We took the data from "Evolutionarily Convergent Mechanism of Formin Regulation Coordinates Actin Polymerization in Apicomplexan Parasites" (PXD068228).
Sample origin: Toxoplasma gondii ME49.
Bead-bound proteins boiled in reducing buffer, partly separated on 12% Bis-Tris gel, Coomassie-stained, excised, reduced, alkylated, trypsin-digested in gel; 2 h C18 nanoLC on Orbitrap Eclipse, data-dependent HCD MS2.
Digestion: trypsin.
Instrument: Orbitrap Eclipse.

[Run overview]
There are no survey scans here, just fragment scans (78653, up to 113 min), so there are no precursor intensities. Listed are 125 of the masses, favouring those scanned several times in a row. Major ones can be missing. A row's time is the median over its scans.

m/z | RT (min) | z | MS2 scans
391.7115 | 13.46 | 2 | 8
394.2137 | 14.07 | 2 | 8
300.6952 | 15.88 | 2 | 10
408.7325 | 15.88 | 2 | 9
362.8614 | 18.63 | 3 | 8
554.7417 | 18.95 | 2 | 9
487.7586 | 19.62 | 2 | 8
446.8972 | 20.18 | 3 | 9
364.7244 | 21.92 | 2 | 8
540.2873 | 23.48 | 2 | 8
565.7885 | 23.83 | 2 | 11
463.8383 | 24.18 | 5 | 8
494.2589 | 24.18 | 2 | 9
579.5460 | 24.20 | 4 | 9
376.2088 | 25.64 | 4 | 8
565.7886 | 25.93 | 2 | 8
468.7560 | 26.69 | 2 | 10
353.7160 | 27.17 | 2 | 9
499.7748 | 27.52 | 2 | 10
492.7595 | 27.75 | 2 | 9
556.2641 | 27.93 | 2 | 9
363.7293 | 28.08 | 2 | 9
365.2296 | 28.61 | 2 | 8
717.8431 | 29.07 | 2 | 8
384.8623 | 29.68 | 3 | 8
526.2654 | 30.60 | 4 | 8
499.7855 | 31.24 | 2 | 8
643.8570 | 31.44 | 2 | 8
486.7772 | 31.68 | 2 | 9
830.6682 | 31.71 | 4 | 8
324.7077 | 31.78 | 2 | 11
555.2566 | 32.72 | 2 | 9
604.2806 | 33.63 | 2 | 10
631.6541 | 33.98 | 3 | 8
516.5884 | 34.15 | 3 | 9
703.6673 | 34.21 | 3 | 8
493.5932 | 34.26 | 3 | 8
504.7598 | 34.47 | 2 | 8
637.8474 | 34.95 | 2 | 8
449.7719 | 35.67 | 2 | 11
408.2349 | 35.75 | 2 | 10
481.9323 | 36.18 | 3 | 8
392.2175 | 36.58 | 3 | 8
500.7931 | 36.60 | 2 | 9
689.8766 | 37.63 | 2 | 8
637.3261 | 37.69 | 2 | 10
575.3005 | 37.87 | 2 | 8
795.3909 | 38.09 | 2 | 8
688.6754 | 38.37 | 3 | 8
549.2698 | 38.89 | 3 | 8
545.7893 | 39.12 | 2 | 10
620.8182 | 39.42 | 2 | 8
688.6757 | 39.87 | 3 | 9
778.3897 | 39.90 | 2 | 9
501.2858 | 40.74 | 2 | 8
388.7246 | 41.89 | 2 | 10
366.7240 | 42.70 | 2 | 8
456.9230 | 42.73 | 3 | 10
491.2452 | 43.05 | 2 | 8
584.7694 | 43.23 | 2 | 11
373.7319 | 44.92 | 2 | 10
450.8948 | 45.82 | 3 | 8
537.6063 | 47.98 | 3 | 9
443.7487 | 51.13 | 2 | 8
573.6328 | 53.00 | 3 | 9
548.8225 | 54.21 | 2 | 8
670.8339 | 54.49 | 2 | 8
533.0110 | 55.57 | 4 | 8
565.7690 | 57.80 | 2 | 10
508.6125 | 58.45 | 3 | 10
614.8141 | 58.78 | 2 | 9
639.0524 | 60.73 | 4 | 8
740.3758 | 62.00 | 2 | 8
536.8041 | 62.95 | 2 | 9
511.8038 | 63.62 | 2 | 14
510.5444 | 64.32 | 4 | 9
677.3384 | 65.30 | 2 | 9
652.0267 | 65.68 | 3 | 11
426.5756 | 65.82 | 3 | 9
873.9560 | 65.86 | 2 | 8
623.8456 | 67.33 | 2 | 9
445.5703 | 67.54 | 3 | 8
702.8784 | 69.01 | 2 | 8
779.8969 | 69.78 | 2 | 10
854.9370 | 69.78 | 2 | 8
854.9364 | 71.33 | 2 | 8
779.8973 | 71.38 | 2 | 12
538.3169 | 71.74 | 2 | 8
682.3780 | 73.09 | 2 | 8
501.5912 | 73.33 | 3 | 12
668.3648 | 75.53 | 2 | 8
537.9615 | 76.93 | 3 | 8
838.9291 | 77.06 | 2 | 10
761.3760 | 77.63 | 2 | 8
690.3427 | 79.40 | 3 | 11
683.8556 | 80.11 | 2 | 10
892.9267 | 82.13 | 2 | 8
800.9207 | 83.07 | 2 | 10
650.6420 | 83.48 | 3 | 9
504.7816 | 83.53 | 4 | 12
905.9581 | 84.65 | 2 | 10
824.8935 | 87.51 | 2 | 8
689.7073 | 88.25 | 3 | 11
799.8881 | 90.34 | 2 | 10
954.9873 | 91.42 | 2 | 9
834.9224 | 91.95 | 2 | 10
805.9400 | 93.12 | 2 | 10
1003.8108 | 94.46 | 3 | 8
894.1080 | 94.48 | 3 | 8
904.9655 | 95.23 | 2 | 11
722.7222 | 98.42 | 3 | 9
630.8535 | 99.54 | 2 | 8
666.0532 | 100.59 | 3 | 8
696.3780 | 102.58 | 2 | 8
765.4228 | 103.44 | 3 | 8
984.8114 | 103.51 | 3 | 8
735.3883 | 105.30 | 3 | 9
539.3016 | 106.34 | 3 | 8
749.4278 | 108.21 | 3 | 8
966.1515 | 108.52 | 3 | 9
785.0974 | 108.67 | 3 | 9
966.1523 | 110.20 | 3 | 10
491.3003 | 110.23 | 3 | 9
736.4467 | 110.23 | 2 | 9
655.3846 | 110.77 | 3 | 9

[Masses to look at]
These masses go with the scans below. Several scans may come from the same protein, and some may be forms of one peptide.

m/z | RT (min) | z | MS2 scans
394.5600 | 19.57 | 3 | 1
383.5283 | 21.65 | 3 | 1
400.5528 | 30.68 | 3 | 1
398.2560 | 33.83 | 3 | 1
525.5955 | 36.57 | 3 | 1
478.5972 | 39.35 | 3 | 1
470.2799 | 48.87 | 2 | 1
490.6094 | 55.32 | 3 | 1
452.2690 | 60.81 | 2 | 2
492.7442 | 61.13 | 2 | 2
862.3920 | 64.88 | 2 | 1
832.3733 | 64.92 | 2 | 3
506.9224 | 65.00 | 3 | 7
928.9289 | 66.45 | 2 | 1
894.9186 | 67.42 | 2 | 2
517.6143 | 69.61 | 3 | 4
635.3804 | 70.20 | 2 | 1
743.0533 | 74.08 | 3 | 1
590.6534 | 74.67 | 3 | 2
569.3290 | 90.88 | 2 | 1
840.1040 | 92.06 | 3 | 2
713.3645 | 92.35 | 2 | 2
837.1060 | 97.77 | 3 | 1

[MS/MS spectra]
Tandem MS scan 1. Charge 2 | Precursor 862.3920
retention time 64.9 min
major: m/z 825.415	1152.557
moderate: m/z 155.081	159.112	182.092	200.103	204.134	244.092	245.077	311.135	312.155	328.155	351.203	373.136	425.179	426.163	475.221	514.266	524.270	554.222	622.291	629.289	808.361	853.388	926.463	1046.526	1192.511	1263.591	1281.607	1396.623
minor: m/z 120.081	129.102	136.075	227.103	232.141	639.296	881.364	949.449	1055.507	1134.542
Ion assignments: 120.08 imm F; 129.10 y(1)-H2O; 136.08 imm Y; 182.09 b(2)-H2O; 200.10 b(2); 204.13 y(2); 227.10 EP internal; 244.09 QD internal; 245.08 DE internal; 311.14 b(3)-NH3; 312.16 PVD internal; 351.20 y(3); 373.14 QDE internal; 425.18 b(4)-H2O; 426.16 b(4)-NH3; 475.22 PVDY internal; 514.27 y(4); 524.27 PETPV internal; 554.22 b(5)-H2O; 622.29 PVDYF internal; 629.29 y(5); 639.30 PETPVD internal; 825.42 y(7); 853.39 precursor-H2O^2; 881.36 b(8)-H2O; 926.46 y(8); 1055.51 y(9); 1134.54 y(10)-H2O; 1152.56 y(10); 1192.51 b(11)-H2O; 1263.59 y(11)-H2O; 1281.61 y(11); 1396.62 y(12)
Leading candidate: QAQDEPETPVDYFGK
Confidence: very strong

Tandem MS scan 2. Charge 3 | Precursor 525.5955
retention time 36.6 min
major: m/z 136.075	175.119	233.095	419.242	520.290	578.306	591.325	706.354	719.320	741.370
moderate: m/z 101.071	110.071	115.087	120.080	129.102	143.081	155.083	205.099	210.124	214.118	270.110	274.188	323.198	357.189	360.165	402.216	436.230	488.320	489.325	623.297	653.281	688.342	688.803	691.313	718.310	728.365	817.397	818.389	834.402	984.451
Ion assignments: 101.07 imm Q; 110.07 imm H; 115.09 a(2); 120.08 imm F; 136.08 imm Y; 143.08 b(2); 175.12 y(1); 210.12 y(3)^2; 214.12 b(3); 402.22 y(3)-NH3; 419.24 y(3); 520.29 y(4); 578.31 b(7); 591.33 y(5); 623.30 y(11)-NH3^2; 688.34 y(6)-H2O; 706.35 y(6); 741.37 b(8); 817.40 y(7)-NH3; 834.40 y(7); 984.45 b(10)
Leading candidate: AAAVHGAYQDATPFR
Confidence: very strong

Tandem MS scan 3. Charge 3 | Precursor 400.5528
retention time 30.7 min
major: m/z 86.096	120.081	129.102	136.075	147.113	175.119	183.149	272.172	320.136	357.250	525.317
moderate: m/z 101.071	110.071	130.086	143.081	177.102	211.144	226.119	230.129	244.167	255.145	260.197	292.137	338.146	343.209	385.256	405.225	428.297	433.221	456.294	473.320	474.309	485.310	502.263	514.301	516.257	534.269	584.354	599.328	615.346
Ion assignments: 86.10 imm L/I; 110.07 imm H; 129.10 y(1)-H2O; 130.09 y(1)-NH3; 136.08 imm Y; 147.11 y(1); 226.12 b(4)^2; 260.20 y(2); 320.14 b(3)-H2O; 338.15 b(3); 357.25 y(3); 433.22 b(4)-H2O; 485.31 y(5); 534.27 b(5)-H2O
Leading candidate: EAHITYGAPLK
Confidence: very strong

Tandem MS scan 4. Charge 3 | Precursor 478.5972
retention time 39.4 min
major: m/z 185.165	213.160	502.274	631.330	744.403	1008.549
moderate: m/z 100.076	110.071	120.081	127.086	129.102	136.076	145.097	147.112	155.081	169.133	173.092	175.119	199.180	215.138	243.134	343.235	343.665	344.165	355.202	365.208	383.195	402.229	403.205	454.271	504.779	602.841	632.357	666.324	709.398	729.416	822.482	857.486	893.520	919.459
Ion assignments: 110.07 imm H; 129.10 y(1)-H2O; 145.10 a(2); 147.11 y(1); 155.08 b(2)-H2O; 173.09 b(2); 343.24 y(3); 355.20 y(6)^2; 383.20 PVDA internal; 402.23 y(11)^3; 454.27 y(4)-NH3; 504.78 y(9)^2; 602.84 y(11)^2; 709.40 y(6); 822.48 y(7); 893.52 y(8); 1008.55 y(9)
Leading candidate: ATGPVDALTHQPVK
Confidence: very strong
Another precursor seems to contribute: VLLEVGGNR [z=2] - 175.12 y(1); 213.16 b(2); 403.21 y(4); 502.27 y(5); 744.40 y(7); 857.49 y(8)

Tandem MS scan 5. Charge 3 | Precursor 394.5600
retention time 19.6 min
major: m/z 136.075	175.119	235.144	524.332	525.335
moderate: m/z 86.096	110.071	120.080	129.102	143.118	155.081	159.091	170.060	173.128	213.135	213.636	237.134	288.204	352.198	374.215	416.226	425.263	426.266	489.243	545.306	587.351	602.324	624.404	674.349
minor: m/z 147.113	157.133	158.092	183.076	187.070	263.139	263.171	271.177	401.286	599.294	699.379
Ion assignments: 86.10 imm L/I; 120.08 imm F; 155.08 b(2)-H2O; 158.09 y(1)-NH3; 175.12 y(1); 271.18 y(2)-NH3; 288.20 y(2); 401.29 y(3)
Leading candidate: TAGGVFFTLLR
Confidence: very weak
Alternatives: LAGLGLAEGPQR [very weak]; VAGLGPRGADLR [very weak]
Different peptides fit this precursor.

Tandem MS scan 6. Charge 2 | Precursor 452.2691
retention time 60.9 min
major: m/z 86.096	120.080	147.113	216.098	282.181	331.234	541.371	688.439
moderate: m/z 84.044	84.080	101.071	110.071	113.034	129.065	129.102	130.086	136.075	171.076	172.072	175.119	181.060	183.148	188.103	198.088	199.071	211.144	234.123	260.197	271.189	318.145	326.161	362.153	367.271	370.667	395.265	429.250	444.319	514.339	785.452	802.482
Ion assignments: 84.08 imm K-NH3; 86.10 imm L/I; 120.08 imm F; 129.10 y(1)-H2O; 130.09 y(1)-NH3; 147.11 y(1); 183.15 PI-CO internal; 188.10 a(2); 198.09 b(2)-H2O; 199.07 b(2)-NH3; 211.14 PI internal; 216.10 b(2); 260.20 y(2); 271.19 y(5)^2; 282.18 PIA internal; 331.23 y(3); 395.27 PIAL internal; 429.25 FPIA internal; 444.32 y(4); 541.37 y(5); 688.44 y(6); 785.45 y(7)-NH3; 802.48 y(7)
Leading candidate: TNFPIALK
Confidence: very strong

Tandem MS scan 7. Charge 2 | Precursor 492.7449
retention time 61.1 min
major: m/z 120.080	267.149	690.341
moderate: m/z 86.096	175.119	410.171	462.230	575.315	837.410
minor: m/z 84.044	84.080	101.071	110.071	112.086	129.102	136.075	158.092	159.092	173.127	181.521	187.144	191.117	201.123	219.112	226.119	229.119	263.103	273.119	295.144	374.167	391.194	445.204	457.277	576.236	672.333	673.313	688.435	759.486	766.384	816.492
Ion assignments: 86.10 imm L/I; 112.09 imm R-NH3; 120.08 imm F; 158.09 y(1)-NH3; 175.12 y(1); 201.12 DL-CO internal; 229.12 DL internal; 263.10 FD internal; 267.15 a(2); 273.12 y(2)-NH3; 295.14 b(2); 374.17 y(3)-NH3; 391.19 y(3); 410.17 b(3); 445.20 y(4)-NH3; 462.23 y(4); 575.32 y(5); 672.33 y(6)-H2O; 673.31 y(6)-NH3; 690.34 y(6); 837.41 y(7)
Leading candidate: FFDLATDR
Confidence: very strong

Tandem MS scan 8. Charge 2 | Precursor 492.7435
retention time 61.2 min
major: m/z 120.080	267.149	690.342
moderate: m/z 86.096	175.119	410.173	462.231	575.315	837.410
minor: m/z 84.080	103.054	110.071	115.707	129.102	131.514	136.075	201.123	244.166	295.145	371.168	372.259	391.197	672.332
The same precursor as scan 7 and at about the same time. Shared peaks include that scan's b(2), b(3), y(1), y(3), y(4), y(5), y(6) and y(7).
Ion assignments: 86.10 imm L/I; 120.08 imm F; 175.12 y(1); 267.15 a(2); 295.15 b(2); 391.20 y(3); 410.17 b(3); 462.23 y(4); 575.32 y(5); 672.33 y(6)-H2O; 690.34 y(6); 837.41 y(7)
Leading candidate: FFDLATDR
Confidence: very strong

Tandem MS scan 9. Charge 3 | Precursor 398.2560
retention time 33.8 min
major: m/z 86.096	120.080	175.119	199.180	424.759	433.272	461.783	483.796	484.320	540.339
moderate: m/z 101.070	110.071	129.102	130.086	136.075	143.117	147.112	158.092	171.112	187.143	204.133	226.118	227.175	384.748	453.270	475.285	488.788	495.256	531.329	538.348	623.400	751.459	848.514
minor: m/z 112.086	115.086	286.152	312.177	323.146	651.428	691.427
Ion assignments: 86.10 imm L/I; 101.07 imm Q; 112.09 imm R-NH3; 158.09 y(1)-NH3; 175.12 y(1); 199.18 a(2); 226.12 PQ internal; 227.18 b(2); 384.75 y(6)^2; 424.76 y(7)-NH3^2; 433.27 y(7)^2; 475.29 y(8)-NH3^2; 483.80 y(8)^2; 484.32 y(4); 531.33 y(9)-H2O^2; 540.34 y(9)^2; 623.40 y(5)-NH3; 691.43 b(6)-H2O; 751.46 y(6)-NH3; 848.51 y(7)-NH3
Leading candidate: LITPQRPLVR
Confidence: very strong

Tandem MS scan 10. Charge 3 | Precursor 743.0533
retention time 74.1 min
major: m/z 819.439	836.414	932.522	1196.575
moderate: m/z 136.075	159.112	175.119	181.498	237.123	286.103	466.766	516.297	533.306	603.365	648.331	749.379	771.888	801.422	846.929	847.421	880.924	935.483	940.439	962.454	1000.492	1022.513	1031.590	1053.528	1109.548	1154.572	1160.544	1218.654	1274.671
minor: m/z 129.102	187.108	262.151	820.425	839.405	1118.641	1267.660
Ion assignments: 159.11 VS-CO internal; 175.12 y(1); 187.11 VS internal; 262.15 y(2); 466.77 b(9)^2; 516.30 b(10)^2; 533.31 y(5); 603.37 b(6); 648.33 y(6); 749.38 y(7); 801.42 b(8)-H2O; 819.44 b(8); 836.41 y(8); 932.52 b(9); 935.48 y(9); 1022.51 y(10); 1031.59 b(10); 1109.55 y(11); 1196.58 y(12); 1274.67 b(13)-H2O
Leading candidate: LHGPVVSEIVSSSVSTDSLASR
Confidence: strong

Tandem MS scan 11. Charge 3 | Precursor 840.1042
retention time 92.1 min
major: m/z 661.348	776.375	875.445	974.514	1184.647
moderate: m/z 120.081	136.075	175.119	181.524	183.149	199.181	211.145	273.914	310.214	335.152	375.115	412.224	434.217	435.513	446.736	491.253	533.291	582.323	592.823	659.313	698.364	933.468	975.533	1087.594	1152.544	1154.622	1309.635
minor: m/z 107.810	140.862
Ion assignments: 120.08 imm F; 175.12 y(1); 183.15 PL-CO internal; 211.15 PL internal; 310.21 PLV internal; 335.15 y(2); 412.22 b(5); 434.22 y(3); 533.29 y(4); 582.32 b(7); 592.82 y(11)^2; 661.35 y(6); 776.38 y(7); 875.45 y(8); 933.47 y(18)^2; 974.51 y(9); 1087.59 y(10); 1184.65 y(11)
Leading candidate: GPTGVVAATSSASTFPLVVDGAVVC[Carbamidomethyl]R
Confidence: very strong

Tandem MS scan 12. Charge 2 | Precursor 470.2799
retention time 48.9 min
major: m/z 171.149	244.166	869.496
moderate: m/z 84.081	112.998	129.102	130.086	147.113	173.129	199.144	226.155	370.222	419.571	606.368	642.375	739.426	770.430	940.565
Ion assignments: 84.08 imm K-NH3; 129.10 y(1)-H2O; 130.09 y(1)-NH3; 147.11 y(1); 173.13 a(2); 226.16 y(2)-H2O; 244.17 y(2); 370.22 y(7)^2; 642.38 y(6); 739.43 y(7)
Leading candidate: SLPGLVEPK
Confidence: very strong

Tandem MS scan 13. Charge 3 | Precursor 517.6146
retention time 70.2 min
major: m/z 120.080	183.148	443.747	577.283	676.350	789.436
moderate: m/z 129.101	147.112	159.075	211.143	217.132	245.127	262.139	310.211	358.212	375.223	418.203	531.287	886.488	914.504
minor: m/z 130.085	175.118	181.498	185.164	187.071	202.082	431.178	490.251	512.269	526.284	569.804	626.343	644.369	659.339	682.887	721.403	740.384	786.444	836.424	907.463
Ion assignments: 159.08 a(2); 175.12 y(1); 187.07 b(2); 358.21 y(6)^2; 418.20 y(3); 526.28 y(10)^2; 531.29 y(4); 569.80 y(11)^2; 626.34 y(12)^2; 644.37 y(5); 682.89 y(13)^2; 786.44 y(7); 836.42 b(9); 907.46 b(10); 914.50 y(9)
Leading candidate: DALISHGAAALLQDR
Confidence: very strong
Another precursor seems to contribute: FPLVSDLDK [z=2] - 147.11 y(1); 245.13 b(2); 262.14 y(2); 375.22 y(3); 490.25 y(4); 577.28 y(5); 659.34 b(6); 676.35 y(6); 789.44 y(7); 886.49 y(8)

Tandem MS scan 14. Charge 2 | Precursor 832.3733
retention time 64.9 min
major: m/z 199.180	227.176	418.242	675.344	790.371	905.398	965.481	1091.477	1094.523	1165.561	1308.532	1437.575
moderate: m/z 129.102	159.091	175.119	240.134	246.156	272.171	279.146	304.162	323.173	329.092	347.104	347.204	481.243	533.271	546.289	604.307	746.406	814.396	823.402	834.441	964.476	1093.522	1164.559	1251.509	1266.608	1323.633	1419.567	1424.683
Ion assignments: 159.09 imm W; 175.12 y(1); 199.18 a(2); 227.18 b(2); 246.16 y(2); 329.09 EGC[Carbamidomethyl]-H2O internal; 347.10 EGC[Carbamidomethyl] internal; 347.20 y(3); 418.24 y(4); 533.27 y(5); 604.31 y(6); 675.34 y(7); 790.37 y(8); 905.40 y(9); 1091.48 y(10); 1251.51 y(11); 1308.53 y(12); 1419.57 y(13)-H2O; 1437.58 y(13)
Leading candidate: LLEGC[Carbamidomethyl]WDDAADATAR
Confidence: very strong

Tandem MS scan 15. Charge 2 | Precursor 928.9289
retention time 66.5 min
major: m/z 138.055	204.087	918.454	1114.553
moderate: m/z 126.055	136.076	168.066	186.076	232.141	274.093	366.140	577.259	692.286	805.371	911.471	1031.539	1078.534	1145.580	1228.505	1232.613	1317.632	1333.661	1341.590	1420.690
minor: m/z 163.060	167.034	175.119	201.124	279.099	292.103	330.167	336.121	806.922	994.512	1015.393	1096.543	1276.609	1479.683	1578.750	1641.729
Ion assignments: 136.08 imm Y; 175.12 y(1); 232.14 y(2); 279.10 b(2); 330.17 LDT internal; 336.12 b(3); 577.26 y(5); 692.29 y(6); 805.37 y(7); 918.45 y(8); 1031.54 y(9); 1145.58 y(10); 1232.61 y(11); 1333.66 y(12); 1420.69 y(13); 1578.75 y(15)
Leading candidate: YDGTSTSNILLDTEDGR
Confidence: very strong

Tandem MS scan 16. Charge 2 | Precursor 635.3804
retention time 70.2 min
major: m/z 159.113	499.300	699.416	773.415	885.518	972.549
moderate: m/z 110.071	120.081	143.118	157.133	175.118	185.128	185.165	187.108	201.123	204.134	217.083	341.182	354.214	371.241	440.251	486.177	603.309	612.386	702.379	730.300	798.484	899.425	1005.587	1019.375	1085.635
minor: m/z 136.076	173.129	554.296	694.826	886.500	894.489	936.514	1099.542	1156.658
Ion assignments: 157.13 a(2); 159.11 SV-CO internal; 173.13 IS-CO internal; 175.12 y(1); 185.13 b(2); 187.11 SV internal; 201.12 IS internal; 354.21 y(3)-NH3; 371.24 y(3); 499.30 y(5); 612.39 y(6); 699.42 y(7); 798.48 y(8); 885.52 y(9); 972.55 y(10); 1085.64 y(11)
Leading candidate: LAISSVSIGAPVR
Confidence: very strong

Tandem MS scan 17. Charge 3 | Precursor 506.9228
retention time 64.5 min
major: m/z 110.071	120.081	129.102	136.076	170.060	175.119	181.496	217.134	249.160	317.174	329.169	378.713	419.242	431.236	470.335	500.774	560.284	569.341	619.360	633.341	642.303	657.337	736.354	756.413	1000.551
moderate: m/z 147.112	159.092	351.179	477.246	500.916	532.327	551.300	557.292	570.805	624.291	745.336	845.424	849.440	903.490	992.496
Ion assignments: 110.07 imm H; 120.08 imm F; 175.12 y(1); 378.71 y(6)^2; 419.24 y(3); 500.77 y(8)^2; 500.92 precursor-H2O^3; 532.33 y(4); 551.30 y(9)^2; 570.81 y(10)-H2O^2; 619.36 y(5); 745.34 b(7)-H2O; 756.41 y(6); 903.49 y(7); 1000.55 y(8)
Leading candidate: QTMGTPFHSIPFR
Confidence: very strong

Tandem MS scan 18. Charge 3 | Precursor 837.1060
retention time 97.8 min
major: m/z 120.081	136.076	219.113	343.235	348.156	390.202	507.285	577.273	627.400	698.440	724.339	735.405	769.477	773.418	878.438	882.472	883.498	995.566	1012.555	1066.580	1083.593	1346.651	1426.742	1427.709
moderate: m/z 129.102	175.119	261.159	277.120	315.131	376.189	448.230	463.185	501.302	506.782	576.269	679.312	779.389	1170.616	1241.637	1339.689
Ion assignments: 120.08 imm F; 129.10 y(1)-H2O; 261.16 LF internal; 315.13 ANE internal; 343.24 y(3); 501.30 y(5); 506.78 b(9)^2; 627.40 b(5); 698.44 b(6); 735.41 y(7); 769.48 b(7); 882.47 y(8); 995.57 y(9); 1012.56 b(9); 1066.58 y(10); 1083.59 b(10); 1170.62 b(11); 1339.69 y(13); 1426.74 y(14)
Leading candidate: RFPLIAANEASGTDALFSFSAPVK
Confidence: very strong

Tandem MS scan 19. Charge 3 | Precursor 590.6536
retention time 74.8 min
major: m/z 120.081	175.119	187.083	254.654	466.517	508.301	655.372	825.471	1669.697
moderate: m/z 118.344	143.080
Ion assignments: 120.08 imm F; 143.08 b(2); 175.12 y(1); 254.65 y(4)^2; 508.30 y(4); 655.37 y(5); 825.47 y(7)
Leading candidate: AAFNATLQQAVFPHVR
Confidence: strong

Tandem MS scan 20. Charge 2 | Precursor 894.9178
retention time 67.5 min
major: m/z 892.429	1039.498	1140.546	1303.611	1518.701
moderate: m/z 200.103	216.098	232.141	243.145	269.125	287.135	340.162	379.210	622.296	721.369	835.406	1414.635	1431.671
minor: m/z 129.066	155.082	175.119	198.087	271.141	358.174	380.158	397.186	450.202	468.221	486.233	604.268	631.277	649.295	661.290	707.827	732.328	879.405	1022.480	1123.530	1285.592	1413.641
Ion assignments: 129.07 b(2); 175.12 y(1); 198.09 SQ-H2O internal; 200.10 b(3); 216.10 SQ internal; 232.14 y(2); 243.15 a(4); 269.13 ASQ-H2O internal; 271.14 b(4); 287.14 ASQ internal; 340.16 b(5)-H2O; 358.17 b(5); 379.21 y(3); 450.20 ASQY internal; 468.22 b(6)-H2O; 486.23 b(6); 622.30 y(5); 649.30 b(7); 707.83 y(12)-NH3^2; 721.37 y(6); 732.33 b(8)-H2O; 835.41 y(7); 879.41 b(9)-H2O; 892.43 y(8); 1022.48 y(9)-NH3; 1039.50 y(9); 1123.53 y(10)-NH3; 1140.55 y(10); 1285.59 y(11)-H2O; 1303.61 y(11); 1414.64 y(12)-NH3; 1431.67 y(12); 1518.70 y(13)
Leading candidate: AGAASQYTFGNVNEFGR
Confidence: very strong

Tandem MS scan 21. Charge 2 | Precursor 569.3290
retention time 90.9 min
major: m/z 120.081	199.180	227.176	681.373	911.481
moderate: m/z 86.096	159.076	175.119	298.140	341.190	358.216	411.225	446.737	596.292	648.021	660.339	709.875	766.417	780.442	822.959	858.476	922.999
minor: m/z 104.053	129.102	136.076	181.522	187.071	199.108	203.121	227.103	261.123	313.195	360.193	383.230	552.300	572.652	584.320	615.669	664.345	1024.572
Ion assignments: 86.10 imm L/I; 104.05 imm M; 120.08 imm F; 136.08 imm Y; 175.12 y(1); 199.18 a(2); 227.18 b(2); 261.12 PY internal; 341.19 y(5)^2; 358.22 b(3); 360.19 VPY internal; 584.32 y(4); 664.35 y(5)-NH3; 681.37 y(5); 780.44 y(6); 911.48 y(7); 1024.57 y(8)
Leading candidate: LIMVPYVFR
Confidence: very strong

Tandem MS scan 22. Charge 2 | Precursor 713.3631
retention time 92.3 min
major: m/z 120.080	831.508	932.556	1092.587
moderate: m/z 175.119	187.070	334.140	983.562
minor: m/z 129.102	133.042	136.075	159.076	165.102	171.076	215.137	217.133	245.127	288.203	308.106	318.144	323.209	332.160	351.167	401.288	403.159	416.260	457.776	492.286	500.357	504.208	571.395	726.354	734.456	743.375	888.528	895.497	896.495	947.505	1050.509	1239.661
Ion assignments: 120.08 imm F; 133.04 imm C(cam); 136.08 imm Y; 159.08 a(2); 175.12 y(1); 187.07 b(2); 288.20 y(2); 308.11 FC[Carbamidomethyl] internal; 332.16 PYA internal; 334.14 b(3); 401.29 y(3); 416.26 y(7)^2; 457.78 y(8)-H2O^2; 500.36 y(4); 571.40 y(5); 734.46 y(6); 831.51 y(7); 932.56 y(8); 1092.59 y(9); 1239.66 y(10)
Leading candidate: DAFC[Carbamidomethyl]TPYAVLLR
Confidence: very strong

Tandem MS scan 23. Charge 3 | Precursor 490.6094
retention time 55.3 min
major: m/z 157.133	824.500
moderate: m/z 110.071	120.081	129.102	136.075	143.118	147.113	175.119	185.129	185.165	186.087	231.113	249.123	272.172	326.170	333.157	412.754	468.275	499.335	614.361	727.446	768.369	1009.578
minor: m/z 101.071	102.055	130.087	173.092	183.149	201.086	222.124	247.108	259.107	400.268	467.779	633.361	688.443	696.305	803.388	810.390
Ion assignments: 101.07 imm Q; 102.06 imm E; 120.08 imm F; 157.13 a(2); 173.09 AE-CO internal; 175.12 y(1); 185.13 b(2); 186.09 GQ internal; 201.09 AE internal; 272.17 y(2); 326.17 PLD internal; 333.16 FGQ internal; 400.27 y(3); 412.75 y(7)^2; 467.78 y(8)-H2O^2; 499.34 y(4); 614.36 y(5); 727.45 y(6); 824.50 y(7); 1009.58 y(9)
Leading candidate: LAEFGQPLDVKPR
Confidence: very strong

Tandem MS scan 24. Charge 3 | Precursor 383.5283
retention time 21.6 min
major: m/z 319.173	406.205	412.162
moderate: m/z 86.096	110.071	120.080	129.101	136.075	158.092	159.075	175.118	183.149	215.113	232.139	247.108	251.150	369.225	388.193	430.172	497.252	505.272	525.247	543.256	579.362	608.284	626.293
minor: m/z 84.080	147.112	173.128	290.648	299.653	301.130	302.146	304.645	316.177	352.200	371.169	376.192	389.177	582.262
Ion assignments: 86.10 imm L/I; 110.07 imm H; 136.08 imm Y; 158.09 y(1)-NH3; 175.12 y(1); 215.11 y(2)-NH3; 232.14 y(2); 251.15 HL internal; 301.13 YH internal; 302.15 y(3)-NH3; 319.17 y(3); 352.20 HLT internal; 388.19 y(4)-H2O; 389.18 y(4)-NH3; 406.21 y(4); 412.16 b(3)-H2O; 430.17 b(3); 505.27 y(5); 525.25 b(4)-H2O; 543.26 b(4); 626.29 b(5)-H2O
Leading candidate: EYHLTVSSGR
Confidence: very strong

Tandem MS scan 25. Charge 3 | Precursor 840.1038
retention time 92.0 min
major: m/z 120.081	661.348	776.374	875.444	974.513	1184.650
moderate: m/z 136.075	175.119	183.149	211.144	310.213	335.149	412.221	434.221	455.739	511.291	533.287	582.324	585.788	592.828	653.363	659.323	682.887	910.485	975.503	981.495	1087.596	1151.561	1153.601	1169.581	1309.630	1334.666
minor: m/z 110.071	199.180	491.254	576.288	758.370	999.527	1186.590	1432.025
Same precursor as scan 11 and at about the same time. Recurring here: scan 11's y(4), y(6), y(7), y(8), y(9), y(10), y(11) and y(11)^2.
Ion assignments: 120.08 imm F; 175.12 y(1); 183.15 PL-CO internal; 211.14 PL internal; 310.21 PLV internal; 335.15 y(2); 412.22 b(5); 434.22 y(3); 511.29 b(6); 533.29 y(4); 582.32 b(7); 592.83 y(11)^2; 653.36 b(8); 661.35 y(6); 758.37 y(7)-H2O; 776.37 y(7); 875.44 y(8); 974.51 y(9); 981.50 b(12)-H2O; 1087.60 y(10); 1169.58 b(14)-H2O; 1184.65 y(11); 1334.67 b(15)
Leading candidate: GPTGVVAATSSASTFPLVVDGAVVC[Carbamidomethyl]R
Confidence: very strong

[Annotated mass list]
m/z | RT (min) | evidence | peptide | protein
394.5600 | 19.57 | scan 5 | TAGGVFFTLLR (only a guess) | -
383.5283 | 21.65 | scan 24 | EYHLTVSSGR | Nucleosome assembly protein (Nap) protein (A0A125YU98)
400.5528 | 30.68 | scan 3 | EAHITYGAPLK | POLR1B
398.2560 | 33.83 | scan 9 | LITPQRPLVR | POLR1B
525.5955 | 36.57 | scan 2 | AAAVHGAYQDATPFR | POLR1B
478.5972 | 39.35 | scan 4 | ATGPVDALTHQPVK | POLR1B
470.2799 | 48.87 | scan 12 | SLPGLVEPK | POLR1B
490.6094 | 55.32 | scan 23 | LAEFGQPLDVKPR | POLR1B
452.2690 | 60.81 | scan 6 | TNFPIALK | POLR1B
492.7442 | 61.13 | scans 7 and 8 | FFDLATDR | POLR1B
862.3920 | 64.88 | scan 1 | QAQDEPETPVDYFGK | POLR1B
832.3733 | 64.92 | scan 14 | LLEGC[Carbamidomethyl]WDDAADATAR | POLR1B
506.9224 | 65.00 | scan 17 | QTMGTPFHSIPFR | POLR1B
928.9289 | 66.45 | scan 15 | YDGTSTSNILLDTEDGR | POLR1B
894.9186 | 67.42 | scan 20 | AGAASQYTFGNVNEFGR | POLR1B
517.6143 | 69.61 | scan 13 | DALISHGAAALLQDR | POLR1B
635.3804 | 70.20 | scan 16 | LAISSVSIGAPVR | POLR1B
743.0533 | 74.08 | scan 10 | LHGPVVSEIVSSSVSTDSLASR | POLR1B
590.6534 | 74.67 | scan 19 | AAFNATLQQAVFPHVR | POLR1B
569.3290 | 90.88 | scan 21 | LIMVPYVFR | POLR1B
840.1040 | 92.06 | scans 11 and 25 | GPTGVVAATSSASTFPLVVDGAVVC[Carbamidomethyl]R | POLR1B
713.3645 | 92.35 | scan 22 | DAFC[Carbamidomethyl]TPYAVLLR | POLR1B
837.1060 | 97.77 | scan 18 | RFPLIAANEASGTDALFSFSAPVK | POLR1B

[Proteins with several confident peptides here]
- Scans 1, 2, 3, 4, 6, 7, 8, 9, 10, 11, 12, 13, 14, 15, 16, 17, 18, 19, 20, 21, 22, 23 and 25: 21 peptides of DNA-directed RNA polymerase subunit beta (POLR1B, S8F8D7). These scans cover residues 50-65, 110-122, 150-160, 233-240, 248-259, 263-279, 315-329, 478-485, 634-659, 752-773, 806-829, 868-880, 888-897, 962-978, 1127-1141, 1178-1192, 1242-1255, 1271-1285, 1336-1344 and 1361-1382 of its 1388 residues.